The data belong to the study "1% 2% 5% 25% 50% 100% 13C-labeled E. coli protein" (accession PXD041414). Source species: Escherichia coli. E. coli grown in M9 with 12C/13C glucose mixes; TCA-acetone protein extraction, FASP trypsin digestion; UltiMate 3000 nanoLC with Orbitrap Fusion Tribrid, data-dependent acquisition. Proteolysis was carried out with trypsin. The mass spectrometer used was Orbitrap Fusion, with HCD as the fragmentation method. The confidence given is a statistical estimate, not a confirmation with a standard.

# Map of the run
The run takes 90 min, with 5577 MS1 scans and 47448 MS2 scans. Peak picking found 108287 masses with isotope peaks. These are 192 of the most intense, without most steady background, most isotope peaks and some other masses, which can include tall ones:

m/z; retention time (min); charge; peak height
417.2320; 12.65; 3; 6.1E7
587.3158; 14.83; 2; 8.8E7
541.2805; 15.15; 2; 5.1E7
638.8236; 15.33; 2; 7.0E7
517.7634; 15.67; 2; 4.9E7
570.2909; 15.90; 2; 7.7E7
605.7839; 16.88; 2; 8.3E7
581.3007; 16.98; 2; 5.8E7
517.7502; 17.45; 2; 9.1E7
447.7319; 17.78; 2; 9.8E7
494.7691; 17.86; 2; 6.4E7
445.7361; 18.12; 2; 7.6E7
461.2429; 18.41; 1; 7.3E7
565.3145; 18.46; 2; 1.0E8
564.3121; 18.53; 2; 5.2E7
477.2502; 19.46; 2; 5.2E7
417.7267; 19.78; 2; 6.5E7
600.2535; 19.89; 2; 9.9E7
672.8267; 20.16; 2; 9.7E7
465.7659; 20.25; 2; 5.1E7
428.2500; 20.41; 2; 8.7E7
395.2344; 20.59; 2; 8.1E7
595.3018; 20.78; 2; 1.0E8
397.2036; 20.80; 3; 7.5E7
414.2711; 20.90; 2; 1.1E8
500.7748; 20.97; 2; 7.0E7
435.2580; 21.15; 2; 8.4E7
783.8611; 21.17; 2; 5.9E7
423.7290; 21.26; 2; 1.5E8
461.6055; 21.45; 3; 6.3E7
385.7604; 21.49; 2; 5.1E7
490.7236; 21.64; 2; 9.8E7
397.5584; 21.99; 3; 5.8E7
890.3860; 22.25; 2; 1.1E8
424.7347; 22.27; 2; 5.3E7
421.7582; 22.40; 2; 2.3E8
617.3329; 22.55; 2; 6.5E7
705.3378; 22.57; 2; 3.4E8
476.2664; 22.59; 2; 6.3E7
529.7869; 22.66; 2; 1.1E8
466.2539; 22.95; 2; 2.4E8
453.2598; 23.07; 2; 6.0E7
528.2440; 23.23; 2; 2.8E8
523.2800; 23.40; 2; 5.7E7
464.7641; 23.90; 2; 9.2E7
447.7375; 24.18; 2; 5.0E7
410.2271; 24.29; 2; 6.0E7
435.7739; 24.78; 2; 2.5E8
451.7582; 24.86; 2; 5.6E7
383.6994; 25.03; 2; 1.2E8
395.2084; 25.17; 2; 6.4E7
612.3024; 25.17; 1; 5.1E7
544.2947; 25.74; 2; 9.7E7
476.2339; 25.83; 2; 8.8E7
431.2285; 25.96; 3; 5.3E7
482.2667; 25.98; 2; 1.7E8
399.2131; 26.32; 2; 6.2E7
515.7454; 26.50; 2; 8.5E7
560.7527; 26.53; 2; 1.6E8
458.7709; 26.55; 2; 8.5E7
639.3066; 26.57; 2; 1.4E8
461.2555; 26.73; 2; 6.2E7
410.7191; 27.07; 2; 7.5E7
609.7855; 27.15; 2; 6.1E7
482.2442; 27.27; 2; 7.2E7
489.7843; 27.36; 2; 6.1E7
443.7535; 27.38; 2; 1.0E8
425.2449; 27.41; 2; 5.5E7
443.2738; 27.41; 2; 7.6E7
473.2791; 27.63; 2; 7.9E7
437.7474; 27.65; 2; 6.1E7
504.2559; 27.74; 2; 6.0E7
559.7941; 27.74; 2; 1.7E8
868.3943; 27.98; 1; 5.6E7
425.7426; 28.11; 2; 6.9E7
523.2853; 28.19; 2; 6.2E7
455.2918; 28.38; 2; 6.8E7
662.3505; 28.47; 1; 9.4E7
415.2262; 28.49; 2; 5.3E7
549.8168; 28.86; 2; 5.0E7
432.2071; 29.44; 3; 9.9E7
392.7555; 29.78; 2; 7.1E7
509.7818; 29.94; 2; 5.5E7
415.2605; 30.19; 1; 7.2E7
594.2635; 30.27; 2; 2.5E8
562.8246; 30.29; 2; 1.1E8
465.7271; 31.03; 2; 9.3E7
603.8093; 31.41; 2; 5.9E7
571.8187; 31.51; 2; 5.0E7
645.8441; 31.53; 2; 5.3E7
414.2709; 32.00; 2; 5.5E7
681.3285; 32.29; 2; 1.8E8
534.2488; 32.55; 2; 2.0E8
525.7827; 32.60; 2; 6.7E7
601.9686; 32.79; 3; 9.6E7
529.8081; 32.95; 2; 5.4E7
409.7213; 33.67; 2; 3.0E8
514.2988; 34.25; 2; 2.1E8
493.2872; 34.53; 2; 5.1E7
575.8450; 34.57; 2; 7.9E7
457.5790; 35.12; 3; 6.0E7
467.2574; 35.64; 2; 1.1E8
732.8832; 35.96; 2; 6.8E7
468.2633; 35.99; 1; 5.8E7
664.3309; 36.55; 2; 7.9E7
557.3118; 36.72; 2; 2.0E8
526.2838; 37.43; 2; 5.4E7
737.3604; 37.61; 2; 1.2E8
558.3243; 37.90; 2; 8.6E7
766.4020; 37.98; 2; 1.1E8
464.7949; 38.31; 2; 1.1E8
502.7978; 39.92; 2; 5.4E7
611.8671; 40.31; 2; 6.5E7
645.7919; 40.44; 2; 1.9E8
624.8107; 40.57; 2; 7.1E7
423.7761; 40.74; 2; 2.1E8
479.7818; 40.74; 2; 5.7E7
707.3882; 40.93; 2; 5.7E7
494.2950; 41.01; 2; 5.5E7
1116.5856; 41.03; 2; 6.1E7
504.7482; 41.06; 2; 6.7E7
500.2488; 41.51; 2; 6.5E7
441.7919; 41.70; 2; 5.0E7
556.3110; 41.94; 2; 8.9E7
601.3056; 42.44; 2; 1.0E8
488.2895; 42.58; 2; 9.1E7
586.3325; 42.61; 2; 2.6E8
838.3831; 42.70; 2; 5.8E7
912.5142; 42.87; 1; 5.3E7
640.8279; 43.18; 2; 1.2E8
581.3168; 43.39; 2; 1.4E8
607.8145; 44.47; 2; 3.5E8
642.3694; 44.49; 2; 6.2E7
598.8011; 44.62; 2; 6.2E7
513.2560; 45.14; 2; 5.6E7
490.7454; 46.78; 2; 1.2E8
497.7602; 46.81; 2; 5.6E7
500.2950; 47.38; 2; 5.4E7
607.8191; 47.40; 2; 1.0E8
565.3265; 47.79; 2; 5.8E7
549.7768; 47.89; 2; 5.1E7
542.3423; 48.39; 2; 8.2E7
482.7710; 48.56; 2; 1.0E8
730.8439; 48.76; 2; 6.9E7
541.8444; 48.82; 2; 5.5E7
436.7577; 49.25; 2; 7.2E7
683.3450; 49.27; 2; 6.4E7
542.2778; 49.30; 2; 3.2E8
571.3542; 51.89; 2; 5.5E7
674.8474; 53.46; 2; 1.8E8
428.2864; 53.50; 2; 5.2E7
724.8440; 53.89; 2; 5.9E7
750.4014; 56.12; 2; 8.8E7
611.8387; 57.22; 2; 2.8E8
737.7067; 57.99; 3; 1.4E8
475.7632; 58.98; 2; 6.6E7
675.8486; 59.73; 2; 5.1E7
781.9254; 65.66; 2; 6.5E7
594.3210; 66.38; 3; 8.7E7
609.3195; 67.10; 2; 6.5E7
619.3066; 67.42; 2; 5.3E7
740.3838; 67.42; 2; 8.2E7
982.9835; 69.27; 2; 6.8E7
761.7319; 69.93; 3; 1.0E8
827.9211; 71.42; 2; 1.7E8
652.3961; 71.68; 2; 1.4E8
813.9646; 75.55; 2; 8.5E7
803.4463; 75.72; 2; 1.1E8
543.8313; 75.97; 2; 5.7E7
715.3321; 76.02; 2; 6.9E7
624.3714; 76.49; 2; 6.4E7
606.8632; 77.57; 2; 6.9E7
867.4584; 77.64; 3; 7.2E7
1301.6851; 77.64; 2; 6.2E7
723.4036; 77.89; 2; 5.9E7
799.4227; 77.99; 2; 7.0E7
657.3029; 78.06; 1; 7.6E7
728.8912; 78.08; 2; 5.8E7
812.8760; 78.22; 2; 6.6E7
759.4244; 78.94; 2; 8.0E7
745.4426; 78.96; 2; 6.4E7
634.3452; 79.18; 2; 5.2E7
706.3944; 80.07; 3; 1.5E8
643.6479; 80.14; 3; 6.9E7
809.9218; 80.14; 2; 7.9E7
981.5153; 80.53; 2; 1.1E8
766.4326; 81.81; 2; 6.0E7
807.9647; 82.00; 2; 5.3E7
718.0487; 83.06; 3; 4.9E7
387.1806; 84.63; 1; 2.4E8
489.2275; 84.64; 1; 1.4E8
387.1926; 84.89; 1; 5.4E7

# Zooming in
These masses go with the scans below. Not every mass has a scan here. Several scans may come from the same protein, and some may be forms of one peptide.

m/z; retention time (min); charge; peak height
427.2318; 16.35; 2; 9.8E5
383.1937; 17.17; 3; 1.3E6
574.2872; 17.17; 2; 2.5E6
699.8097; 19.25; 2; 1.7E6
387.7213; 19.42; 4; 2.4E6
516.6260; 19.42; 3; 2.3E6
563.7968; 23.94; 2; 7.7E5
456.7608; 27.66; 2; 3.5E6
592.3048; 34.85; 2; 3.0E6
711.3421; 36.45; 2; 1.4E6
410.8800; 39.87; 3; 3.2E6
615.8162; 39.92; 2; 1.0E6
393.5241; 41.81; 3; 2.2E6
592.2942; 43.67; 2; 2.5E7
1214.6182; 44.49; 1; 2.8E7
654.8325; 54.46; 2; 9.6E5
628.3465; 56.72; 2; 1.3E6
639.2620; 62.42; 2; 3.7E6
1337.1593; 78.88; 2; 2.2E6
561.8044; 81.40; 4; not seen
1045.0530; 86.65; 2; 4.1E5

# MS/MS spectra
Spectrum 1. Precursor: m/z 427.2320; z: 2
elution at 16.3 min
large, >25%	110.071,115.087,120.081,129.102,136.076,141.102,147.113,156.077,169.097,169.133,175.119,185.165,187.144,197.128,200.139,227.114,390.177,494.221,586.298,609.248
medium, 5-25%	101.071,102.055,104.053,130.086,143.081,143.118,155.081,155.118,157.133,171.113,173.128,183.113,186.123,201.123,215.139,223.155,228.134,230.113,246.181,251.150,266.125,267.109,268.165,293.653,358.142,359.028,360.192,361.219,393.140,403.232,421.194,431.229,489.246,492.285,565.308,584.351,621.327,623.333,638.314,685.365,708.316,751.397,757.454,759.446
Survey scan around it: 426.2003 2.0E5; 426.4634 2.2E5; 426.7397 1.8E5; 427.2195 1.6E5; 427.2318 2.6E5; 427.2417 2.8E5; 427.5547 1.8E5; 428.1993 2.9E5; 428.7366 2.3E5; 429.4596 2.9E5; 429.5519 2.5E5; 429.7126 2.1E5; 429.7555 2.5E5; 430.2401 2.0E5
Annotated peaks:
169.097  b2
586.298  y5
110.071  immonium H
156.077  y1
141.102  a2
136.076  immonium Y
390.177  y3
227.114  y2
431.229  internal-PVYA
360.192  internal-PVY
293.653  y5^2
268.165  b3
489.246  y4
685.365  y6
ID: APVPVYAH (prob. 0.99)

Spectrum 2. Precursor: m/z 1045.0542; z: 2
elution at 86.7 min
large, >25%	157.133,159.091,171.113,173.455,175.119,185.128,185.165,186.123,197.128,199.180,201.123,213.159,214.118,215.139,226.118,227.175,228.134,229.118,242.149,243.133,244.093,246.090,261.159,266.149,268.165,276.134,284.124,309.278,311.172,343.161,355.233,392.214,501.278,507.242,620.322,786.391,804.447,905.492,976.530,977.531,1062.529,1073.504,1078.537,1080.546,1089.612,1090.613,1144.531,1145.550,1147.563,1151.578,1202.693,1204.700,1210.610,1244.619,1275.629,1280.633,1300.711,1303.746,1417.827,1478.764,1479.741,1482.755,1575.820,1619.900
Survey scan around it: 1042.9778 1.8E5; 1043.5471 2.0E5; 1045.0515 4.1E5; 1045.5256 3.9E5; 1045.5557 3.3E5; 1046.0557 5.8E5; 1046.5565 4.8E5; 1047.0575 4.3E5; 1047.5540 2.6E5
Annotated peaks:
186.123  a2
214.118  b2
1303.746  y13
1090.613  y11 isotope
1089.612  y11
977.531  y10 isotope
976.530  y10
507.242  y5
343.161  b3
905.492  y9
1202.693  y12
244.093  internal-EGG
620.322  y6
392.214  y4
804.447  y8
ID: NVEEGGSLTIIATALIDTGSK (prob. 0.99)

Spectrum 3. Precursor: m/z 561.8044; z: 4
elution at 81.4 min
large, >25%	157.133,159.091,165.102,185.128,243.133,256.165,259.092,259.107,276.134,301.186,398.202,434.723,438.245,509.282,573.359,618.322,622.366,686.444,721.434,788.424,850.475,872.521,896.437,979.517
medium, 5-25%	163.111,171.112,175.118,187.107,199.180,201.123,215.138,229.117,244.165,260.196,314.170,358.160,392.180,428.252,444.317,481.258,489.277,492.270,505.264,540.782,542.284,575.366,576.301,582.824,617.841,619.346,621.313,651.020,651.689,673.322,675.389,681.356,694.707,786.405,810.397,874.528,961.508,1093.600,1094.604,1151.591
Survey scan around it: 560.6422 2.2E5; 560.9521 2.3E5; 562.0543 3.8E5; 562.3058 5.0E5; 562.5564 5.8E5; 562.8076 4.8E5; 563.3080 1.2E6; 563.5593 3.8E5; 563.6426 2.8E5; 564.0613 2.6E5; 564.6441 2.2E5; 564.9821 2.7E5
Annotated peaks:
622.366  y6
850.475  y8
509.282  y5
979.517  y9
276.134  b2
301.186  y3
721.434  y7
438.245  y4
256.165  internal-LAA
896.437  b8
259.107  b2-NH3
576.301  b11^2
540.782  b10^2
314.170  internal-AIE
1151.591  b11
505.264  b9^2
961.508  y9-H2O
617.841  y12^2
481.258  y9-H2O^2
392.180  b7^2
358.160  internal-EEV
244.165  y2
ID: FQQAHNGILAAIEEVIAHGPK picked at isotope +1 (prob. 0.99)

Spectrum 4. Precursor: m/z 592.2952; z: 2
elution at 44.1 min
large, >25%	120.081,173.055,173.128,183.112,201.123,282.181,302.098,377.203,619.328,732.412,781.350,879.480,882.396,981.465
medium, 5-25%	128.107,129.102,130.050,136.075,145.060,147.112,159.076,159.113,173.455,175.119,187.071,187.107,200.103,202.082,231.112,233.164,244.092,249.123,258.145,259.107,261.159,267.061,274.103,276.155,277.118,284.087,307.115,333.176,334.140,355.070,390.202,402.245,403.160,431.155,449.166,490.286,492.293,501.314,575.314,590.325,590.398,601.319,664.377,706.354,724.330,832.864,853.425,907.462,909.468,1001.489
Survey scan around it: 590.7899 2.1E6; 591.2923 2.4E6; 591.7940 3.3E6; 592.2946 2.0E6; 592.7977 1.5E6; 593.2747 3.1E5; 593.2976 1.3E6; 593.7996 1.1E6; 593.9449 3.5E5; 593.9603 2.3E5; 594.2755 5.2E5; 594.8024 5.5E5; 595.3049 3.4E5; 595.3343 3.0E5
Annotated peaks:
120.081  immonium F
136.075  immonium Y
175.119  y1
249.123  a2
277.118  b2
402.245  y3
501.314  y4
664.377  y5
907.462  y7
259.107  b2-H2O
ID: EFDQYVNLR (prob. 0.65)

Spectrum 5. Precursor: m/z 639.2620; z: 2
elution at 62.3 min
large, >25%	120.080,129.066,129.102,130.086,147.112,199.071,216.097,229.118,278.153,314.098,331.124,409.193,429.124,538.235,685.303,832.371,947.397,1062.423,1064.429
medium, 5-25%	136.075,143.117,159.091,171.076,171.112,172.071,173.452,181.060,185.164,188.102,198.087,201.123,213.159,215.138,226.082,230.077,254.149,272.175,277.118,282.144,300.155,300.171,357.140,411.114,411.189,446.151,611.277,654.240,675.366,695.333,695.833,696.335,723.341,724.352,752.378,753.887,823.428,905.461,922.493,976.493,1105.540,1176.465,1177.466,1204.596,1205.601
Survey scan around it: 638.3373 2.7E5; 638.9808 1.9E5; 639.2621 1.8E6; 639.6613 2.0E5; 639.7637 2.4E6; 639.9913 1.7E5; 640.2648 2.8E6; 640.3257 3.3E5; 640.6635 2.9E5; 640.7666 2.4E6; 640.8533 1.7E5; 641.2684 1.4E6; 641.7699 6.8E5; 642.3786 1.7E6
Annotated peaks:
216.097  b2
1062.423  y8
685.303  y5
832.371  y6
147.112  y1
409.193  y3
278.153  y2
129.102  y1-H2O
947.397  y7
120.080  immonium F
429.124  b4-NH3
538.235  y4
314.098  b3-NH3
331.124  b3
199.071  b2-NH3
130.086  y1-NH3
230.077  internal-ND
188.102  a2
198.087  b2-H2O
1177.466  y9 isotope
277.118  internal-FE
1176.465  y9
446.151  b4
ID: TNDDFFEMMK (prob. 0.99)

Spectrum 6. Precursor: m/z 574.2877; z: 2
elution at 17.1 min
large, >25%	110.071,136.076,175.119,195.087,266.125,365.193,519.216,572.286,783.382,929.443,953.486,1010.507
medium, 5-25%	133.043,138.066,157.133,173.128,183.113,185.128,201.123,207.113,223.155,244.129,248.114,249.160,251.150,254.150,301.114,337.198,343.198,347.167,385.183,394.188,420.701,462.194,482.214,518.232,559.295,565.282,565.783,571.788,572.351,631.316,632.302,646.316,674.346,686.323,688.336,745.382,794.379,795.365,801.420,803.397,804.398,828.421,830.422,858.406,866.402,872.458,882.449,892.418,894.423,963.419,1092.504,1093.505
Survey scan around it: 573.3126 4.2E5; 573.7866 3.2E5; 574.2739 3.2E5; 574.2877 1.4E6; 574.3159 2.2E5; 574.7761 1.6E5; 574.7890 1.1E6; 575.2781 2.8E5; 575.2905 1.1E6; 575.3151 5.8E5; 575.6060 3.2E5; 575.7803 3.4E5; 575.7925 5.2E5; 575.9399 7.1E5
Annotated peaks:
110.071  immonium H
195.087  b2
1010.507  y9
136.076  immonium Y
266.125  b3
175.119  y1
783.382  y6
953.486  y8
365.193  b4
882.449  y7
248.114  b3-H2O
565.783  p-H2O^2 isotope
565.282  p-H2O^2
337.198  a4
ID: HGAVSVMQYR (prob. 0.99)
Probable second peptide in the scan: RTDAQNTAAYIGNGDR (3+, m/z 574.94): y3 347.167, y5 518.232, y6 631.316, b6 686.323, y7 794.379, b8 858.406, b9 929.443, b10 1092.504

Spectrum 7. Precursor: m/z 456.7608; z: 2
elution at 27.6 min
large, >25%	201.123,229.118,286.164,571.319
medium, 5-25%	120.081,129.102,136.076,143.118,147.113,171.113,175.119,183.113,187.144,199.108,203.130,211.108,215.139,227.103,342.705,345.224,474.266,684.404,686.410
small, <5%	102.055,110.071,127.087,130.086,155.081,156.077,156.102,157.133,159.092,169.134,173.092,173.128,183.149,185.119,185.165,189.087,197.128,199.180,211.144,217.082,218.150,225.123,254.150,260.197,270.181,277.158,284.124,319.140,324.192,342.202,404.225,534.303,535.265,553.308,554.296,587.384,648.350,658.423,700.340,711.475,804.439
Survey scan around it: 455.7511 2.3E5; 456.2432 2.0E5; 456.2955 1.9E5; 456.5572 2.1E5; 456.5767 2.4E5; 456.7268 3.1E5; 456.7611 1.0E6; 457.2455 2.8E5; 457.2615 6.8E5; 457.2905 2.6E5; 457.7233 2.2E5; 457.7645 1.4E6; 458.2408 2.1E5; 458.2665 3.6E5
Annotated peaks:
571.319  y5
201.123  a2
286.164  y5^2
229.118  b2
684.404  y6
345.224  y3
474.266  y4
175.119  y1
143.118  internal-GI-CO
211.108  b2-H2O
171.113  internal-GI
342.705  y6^2
227.103  internal-PE
199.108  internal-PE-CO
183.149  internal-LP-CO
102.055  a1
554.296  y5-NH3
324.192  b3-H2O
211.144  internal-LP
553.308  y5-H2O
284.124  internal-PEG
342.202  b3
277.158  y5-H2O^2
ID: EVLPEGIR (prob. 0.99)

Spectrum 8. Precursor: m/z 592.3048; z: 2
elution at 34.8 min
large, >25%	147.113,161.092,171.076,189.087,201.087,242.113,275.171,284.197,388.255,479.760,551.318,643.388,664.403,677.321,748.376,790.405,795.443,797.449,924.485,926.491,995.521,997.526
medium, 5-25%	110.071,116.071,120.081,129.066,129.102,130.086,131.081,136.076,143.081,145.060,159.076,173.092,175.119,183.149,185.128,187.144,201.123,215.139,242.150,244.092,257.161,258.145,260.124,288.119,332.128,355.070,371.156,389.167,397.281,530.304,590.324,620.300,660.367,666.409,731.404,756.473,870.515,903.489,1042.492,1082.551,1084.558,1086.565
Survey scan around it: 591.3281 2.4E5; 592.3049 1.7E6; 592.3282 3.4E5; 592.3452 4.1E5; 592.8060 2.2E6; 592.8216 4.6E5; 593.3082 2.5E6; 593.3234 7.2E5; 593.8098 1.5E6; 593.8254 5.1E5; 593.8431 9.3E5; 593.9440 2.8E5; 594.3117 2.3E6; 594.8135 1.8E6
Annotated peaks:
161.092  a2
189.087  b2
242.113  b3-H2O
995.521  y8
795.443  y6
171.076  b2-H2O
551.318  y4
924.485  y7
664.403  y5
388.255  y3
147.113  y1
201.087  internal-AE
275.171  y2
136.076  immonium Y
258.145  y2-NH3
129.102  y1-H2O
159.076  internal-SA
389.167  b4
173.092  internal-AE-CO
1082.551  y9
260.124  b3
130.086  y1-NH3
257.161  y2-H2O
288.119  internal-SAE
131.081  internal-SA-CO
371.156  b4-H2O
242.150  internal-LQ
332.128  internal-AEM
ID: TSAEMLYLQK (prob. 0.99)

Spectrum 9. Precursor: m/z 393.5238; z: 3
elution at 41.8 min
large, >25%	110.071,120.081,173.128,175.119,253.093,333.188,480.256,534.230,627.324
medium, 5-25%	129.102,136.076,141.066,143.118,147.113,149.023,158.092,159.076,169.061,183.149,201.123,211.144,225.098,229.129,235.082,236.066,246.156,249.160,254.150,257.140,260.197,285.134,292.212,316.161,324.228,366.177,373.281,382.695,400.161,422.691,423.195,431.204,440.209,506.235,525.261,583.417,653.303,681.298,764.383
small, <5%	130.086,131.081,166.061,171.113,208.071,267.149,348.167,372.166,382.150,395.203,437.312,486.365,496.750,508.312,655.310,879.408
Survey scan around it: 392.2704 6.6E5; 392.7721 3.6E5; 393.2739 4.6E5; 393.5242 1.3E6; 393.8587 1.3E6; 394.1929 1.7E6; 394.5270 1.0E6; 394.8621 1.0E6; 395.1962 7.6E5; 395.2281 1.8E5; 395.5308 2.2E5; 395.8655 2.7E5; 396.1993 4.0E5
Annotated peaks:
120.081  immonium F
333.188  y3
627.324  y5
253.093  internal-DH
480.256  y4
110.071  immonium H
175.119  y1
534.230  b5-H2O
143.118  internal-GL-CO
440.209  y7^2
382.695  y6^2
246.156  y2
169.061  b2-H2O
225.098  internal-DH-CO
400.161  internal-DHF
158.092  y1-NH3
431.204  y7-H2O^2
285.134  internal-HF
681.298  b6-H2O
257.140  internal-HF-CO
366.177  internal-LDH
316.161  y3-NH3
525.261  y9^2
423.195  internal-GLDH
229.129  y2-NH3
159.076  a2
764.383  y6
496.750  y8^2
879.408  y7
171.113  internal-GL
ID: EGLDHFFSAR (prob. 0.99)

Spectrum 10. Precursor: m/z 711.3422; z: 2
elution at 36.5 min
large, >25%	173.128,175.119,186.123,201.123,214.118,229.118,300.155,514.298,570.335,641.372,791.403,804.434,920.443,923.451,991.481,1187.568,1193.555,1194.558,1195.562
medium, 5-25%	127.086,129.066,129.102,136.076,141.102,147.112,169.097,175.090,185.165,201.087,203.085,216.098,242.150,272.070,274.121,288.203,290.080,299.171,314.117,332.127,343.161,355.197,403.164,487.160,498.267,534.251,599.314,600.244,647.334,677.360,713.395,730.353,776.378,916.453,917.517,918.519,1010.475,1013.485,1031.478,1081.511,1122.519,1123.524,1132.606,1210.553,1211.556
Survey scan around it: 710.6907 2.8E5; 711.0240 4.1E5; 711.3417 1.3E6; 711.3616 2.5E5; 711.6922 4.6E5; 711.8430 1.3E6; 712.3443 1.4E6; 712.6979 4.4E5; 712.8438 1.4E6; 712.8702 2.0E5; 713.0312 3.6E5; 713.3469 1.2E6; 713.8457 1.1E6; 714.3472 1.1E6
Annotated peaks:
229.118  b2
300.155  b3
201.123  a2
991.481  y8
514.298  y4
1195.562  y10 2nd isotope
1194.558  y10 isotope
1193.555  y10
920.443  y7
791.403  y6
175.119  y1
288.203  y2
1123.524  y9 isotope
1122.519  y9
677.360  y5
136.076  immonium Y
332.127  internal-EAM
314.117  internal-EAM-H2O
403.164  internal-EAMA
274.121  internal-AMA
ID: VEAMAENYPEIR (prob. 0.99)
Probable second peptide in the scan: NVEASFELNDASK (2+, m/z 712.34): y1 147.112, b2 214.118, b3 343.161, y5 534.251, y6 647.334, y7 776.378, y8 923.451, y9 1010.475, y10 1081.511, y11 1210.553

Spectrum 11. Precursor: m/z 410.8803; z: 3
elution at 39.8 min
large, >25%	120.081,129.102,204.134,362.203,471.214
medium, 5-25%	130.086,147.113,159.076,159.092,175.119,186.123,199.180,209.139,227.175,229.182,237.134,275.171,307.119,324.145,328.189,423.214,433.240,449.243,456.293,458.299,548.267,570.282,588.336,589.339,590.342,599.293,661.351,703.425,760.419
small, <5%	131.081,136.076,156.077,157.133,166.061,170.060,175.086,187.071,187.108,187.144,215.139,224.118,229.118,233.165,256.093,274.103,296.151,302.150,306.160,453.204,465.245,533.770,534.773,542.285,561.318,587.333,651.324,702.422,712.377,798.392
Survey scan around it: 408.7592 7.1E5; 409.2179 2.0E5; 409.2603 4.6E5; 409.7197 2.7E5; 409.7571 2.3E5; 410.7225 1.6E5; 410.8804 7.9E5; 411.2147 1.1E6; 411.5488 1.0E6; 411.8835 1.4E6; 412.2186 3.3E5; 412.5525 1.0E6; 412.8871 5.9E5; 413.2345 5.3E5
Annotated peaks:
120.081  immonium F
471.214  b3
204.134  y2
129.102  y1-H2O
362.203  y4
324.145  internal-WH
275.171  y3
548.267  y6
433.240  y5
147.113  y1
661.351  y7
760.419  y8
186.123  y2-H2O
237.134  internal-HV
130.086  y1-NH3
423.214  internal-WHV
570.282  b4
209.139  internal-HV-CO
159.076  internal-AS
328.189  internal-VLD
159.092  immonium W
449.243  y9^2
465.245  internal-HVLD
256.093  internal-DAS-H2O
533.770  y10-NH3^2
131.081  internal-AS-CO
542.285  y10^2
306.160  a2
187.071  internal-DA
798.392  b6
274.103  internal-DAS
187.108  y2-NH3
296.151  internal-WH-CO
453.204  b3-H2O
229.118  internal-LD
ID: FWHVLDASAGK (prob. 0.99)

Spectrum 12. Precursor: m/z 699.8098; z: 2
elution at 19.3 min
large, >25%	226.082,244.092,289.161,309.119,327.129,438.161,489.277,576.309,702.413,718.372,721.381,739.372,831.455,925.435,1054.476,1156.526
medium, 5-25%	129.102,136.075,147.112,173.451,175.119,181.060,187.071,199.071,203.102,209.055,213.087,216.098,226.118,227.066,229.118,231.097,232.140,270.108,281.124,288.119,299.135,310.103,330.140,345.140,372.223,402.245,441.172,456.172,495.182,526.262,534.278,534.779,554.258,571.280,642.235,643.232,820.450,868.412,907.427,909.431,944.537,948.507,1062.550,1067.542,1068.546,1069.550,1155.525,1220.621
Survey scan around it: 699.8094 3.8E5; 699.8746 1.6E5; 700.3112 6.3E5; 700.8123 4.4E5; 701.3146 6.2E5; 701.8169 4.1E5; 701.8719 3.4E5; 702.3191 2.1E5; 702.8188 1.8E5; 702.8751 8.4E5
Annotated peaks:
925.435  y9
739.372  y7
576.309  y6
289.161  y3
226.082  b2-H2O
244.092  b2
327.129  b3-H2O
489.277  y5
1054.476  y10
1156.526  y11 isotope
216.098  a2
868.412  y8
1155.525  y11
231.097  internal-TE
456.172  b4-H2O
175.119  y1
402.245  y4
213.087  internal-TE-H2O
136.075  immonium Y
203.102  internal-TE-CO
907.427  y9-H2O
345.140  b3
232.140  y2
288.119  internal-TEG
270.108  internal-TEG-H2O
187.071  internal-EG
227.066  b2-NH3
642.235  b6-H2O
ID: ENTEGEYSSLGGR (prob. 0.99)

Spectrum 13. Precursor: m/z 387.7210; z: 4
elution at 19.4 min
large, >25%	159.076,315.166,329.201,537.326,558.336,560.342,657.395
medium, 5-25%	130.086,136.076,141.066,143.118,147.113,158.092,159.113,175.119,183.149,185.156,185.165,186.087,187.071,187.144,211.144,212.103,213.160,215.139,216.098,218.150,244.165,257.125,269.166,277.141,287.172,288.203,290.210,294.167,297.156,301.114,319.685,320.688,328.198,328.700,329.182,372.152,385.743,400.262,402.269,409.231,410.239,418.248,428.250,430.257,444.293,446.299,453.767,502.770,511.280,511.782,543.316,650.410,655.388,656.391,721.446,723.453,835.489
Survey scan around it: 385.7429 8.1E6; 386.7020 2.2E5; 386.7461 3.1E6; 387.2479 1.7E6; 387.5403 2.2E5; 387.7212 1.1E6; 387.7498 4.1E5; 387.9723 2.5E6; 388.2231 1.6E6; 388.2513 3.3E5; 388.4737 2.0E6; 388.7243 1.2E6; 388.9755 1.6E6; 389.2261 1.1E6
Annotated peaks:
537.326  y4
315.166  internal-TGGV
185.165  a2
216.098  internal-TGG
650.410  y5
400.262  y3
511.782  y9^2 isotope
410.239  b5-H2O
428.250  b5
511.280  y9^2
244.165  y2
301.114  internal-DAN
453.767  y8^2
372.152  internal-DANA
418.248  y7^2
721.446  y6
147.113  y1
213.160  b2
257.125  internal-ANA
130.086  y1-NH3
269.166  y4^2
502.770  y9-NH3^2
329.182  internal-LTGG
835.489  y7
ID: VLTGGVDANALHRPK (prob. 0.99)

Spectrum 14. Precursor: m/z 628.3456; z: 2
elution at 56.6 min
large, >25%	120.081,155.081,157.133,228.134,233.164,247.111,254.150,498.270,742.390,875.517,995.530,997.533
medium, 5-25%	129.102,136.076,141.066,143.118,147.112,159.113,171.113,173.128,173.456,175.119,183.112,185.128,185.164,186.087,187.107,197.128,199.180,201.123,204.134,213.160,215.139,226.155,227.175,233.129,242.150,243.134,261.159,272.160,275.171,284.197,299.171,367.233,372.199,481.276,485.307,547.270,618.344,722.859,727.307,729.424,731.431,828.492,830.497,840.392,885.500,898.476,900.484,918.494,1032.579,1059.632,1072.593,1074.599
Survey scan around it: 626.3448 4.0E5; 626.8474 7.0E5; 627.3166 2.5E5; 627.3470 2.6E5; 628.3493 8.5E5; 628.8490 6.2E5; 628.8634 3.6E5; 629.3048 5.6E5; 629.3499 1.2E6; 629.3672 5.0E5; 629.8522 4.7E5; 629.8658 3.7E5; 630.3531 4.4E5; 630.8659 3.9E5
Annotated peaks:
254.150  internal-PGV
742.390  y7
498.270  y10^2
233.164  a2
120.081  immonium F
995.530  y10
261.159  b2
242.150  internal-LAG
485.307  y5
898.476  y9
129.102  y1-H2O
147.112  y1
204.134  y2
275.171  y3
187.107  y2-NH3
ID: LFPGVPC[+57.0215]PLAGK (prob. 0.99)

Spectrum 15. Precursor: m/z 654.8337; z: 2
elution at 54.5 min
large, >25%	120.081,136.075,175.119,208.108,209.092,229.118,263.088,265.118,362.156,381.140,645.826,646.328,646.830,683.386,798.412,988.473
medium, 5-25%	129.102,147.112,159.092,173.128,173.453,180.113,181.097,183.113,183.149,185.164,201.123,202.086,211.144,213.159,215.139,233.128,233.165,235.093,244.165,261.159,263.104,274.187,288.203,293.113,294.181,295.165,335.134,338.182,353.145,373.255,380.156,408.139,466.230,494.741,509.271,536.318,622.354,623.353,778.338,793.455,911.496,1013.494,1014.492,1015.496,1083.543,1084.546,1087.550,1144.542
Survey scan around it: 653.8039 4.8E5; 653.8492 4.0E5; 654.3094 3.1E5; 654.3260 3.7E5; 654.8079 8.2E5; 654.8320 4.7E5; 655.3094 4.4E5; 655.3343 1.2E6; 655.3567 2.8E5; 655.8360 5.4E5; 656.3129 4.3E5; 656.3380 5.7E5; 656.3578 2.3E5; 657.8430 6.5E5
Annotated peaks:
136.075  immonium Y
646.830  p-H2O^2 2nd isotope
646.328  p-H2O^2 isotope
175.119  y1
381.140  b4-NH3
798.412  y6
645.826  p-H2O^2
209.092  b2-NH3
120.081  immonium F
683.386  y5
208.108  b2-H2O
536.318  y4
911.496  y7
1083.543  y9
274.187  y2
373.255  y3
380.156  b4-H2O
ID: QPGDIDFYVVR (prob. 0.99)
Probable second peptide in the scan: YEDFELGGTFK (2+, m/z 653.30): y1 147.112, b2 293.113, y2 294.181, b3 408.139, y5 509.271, y6 622.354, y9 1013.494

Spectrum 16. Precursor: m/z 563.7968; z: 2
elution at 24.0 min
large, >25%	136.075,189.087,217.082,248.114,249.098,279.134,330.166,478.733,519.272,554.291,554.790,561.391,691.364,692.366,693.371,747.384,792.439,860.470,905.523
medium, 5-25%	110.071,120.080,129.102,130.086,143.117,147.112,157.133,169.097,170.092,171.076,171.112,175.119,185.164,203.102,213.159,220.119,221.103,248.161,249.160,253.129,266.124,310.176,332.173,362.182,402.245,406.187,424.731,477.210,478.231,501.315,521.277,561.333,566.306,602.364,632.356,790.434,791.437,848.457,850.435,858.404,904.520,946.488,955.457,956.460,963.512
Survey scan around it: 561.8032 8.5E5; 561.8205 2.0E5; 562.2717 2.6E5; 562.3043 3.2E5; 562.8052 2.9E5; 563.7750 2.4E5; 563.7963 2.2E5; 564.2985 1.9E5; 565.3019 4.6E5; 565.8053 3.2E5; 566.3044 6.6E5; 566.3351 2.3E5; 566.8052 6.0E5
Annotated peaks:
249.098  b2-NH3
554.790  p-NH3^2
554.291  p-H2O^2
860.470  y7
747.384  y6
248.114  b2-H2O
519.272  y4
477.210  b4-NH3
175.119  y1
632.356  y5
110.071  immonium H
266.124  b2
406.187  y3
362.182  b3-NH3
ID: QHIDILC[+57.0215]AR picked at isotope +1 (prob. 0.99)

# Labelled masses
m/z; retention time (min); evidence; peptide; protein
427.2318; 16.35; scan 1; APVPVYAH; gltX
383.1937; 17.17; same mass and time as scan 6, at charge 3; HGAVSVMQYR; gltX
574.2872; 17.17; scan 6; HGAVSVMQYR; gltX
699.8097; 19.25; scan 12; ENTEGEYSSLGGR; dmlA
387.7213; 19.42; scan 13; VLTGGVDANALHRPK; rho
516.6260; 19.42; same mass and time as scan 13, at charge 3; VLTGGVDANALHRPK; rho
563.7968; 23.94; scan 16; QHIDILC[+57.0215]AR picked at isotope +1; dmlA
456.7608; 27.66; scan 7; EVLPEGIR; dmlA
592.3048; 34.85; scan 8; TSAEMLYLQK; yedP
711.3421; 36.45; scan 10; VEAMAENYPEIR; dmlA
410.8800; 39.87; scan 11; FWHVLDASAGK; yedP
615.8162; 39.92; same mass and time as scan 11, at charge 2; FWHVLDASAGK; yedP
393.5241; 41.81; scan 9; EGLDHFFSAR; yedP
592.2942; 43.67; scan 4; EFDQYVNLR (uncertain); dmlA, if the peptide is right
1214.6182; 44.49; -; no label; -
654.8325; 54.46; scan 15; QPGDIDFYVVR; dmlA
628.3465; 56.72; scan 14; LFPGVPC[+57.0215]PLAGK; dmlA
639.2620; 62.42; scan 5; TNDDFFEMMK; rho
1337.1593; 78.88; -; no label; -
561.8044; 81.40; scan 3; FQQAHNGILAAIEEVIAHGPK picked at isotope +1; dmlA
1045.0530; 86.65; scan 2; NVEEGGSLTIIATALIDTGSK; rho

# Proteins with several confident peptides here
- Scans 1 and 6: 2 peptides of Glutamate--tRNA ligase (gltX, P04805). These scans cover residues 219-226 and 242-251 of its 471 residues.
- Scans 2, 5 and 13: 3 peptides of Transcription termination factor Rho (rho, P0AG32). These scans cover residues 284-298, 306-326 and 408-417 of its 419 residues.
- Scans 3, 7, 10, 12, 14, 15 and 16: 7 peptides of D-malate dehydrogenase [decarboxylating] (dmlA, P76251). These scans cover residues 18-25, 111-146, 206-217, 221-229 and 318-338 of its 361 residues. Scan 4 may belong here too.
- Scans 8, 9 and 11: 3 peptides of Mannosyl-3-phosphoglycerate phosphatase (yedP, Q8XB99). These scans cover residues 50-59, 178-188 and 262-271 of its 271 residues.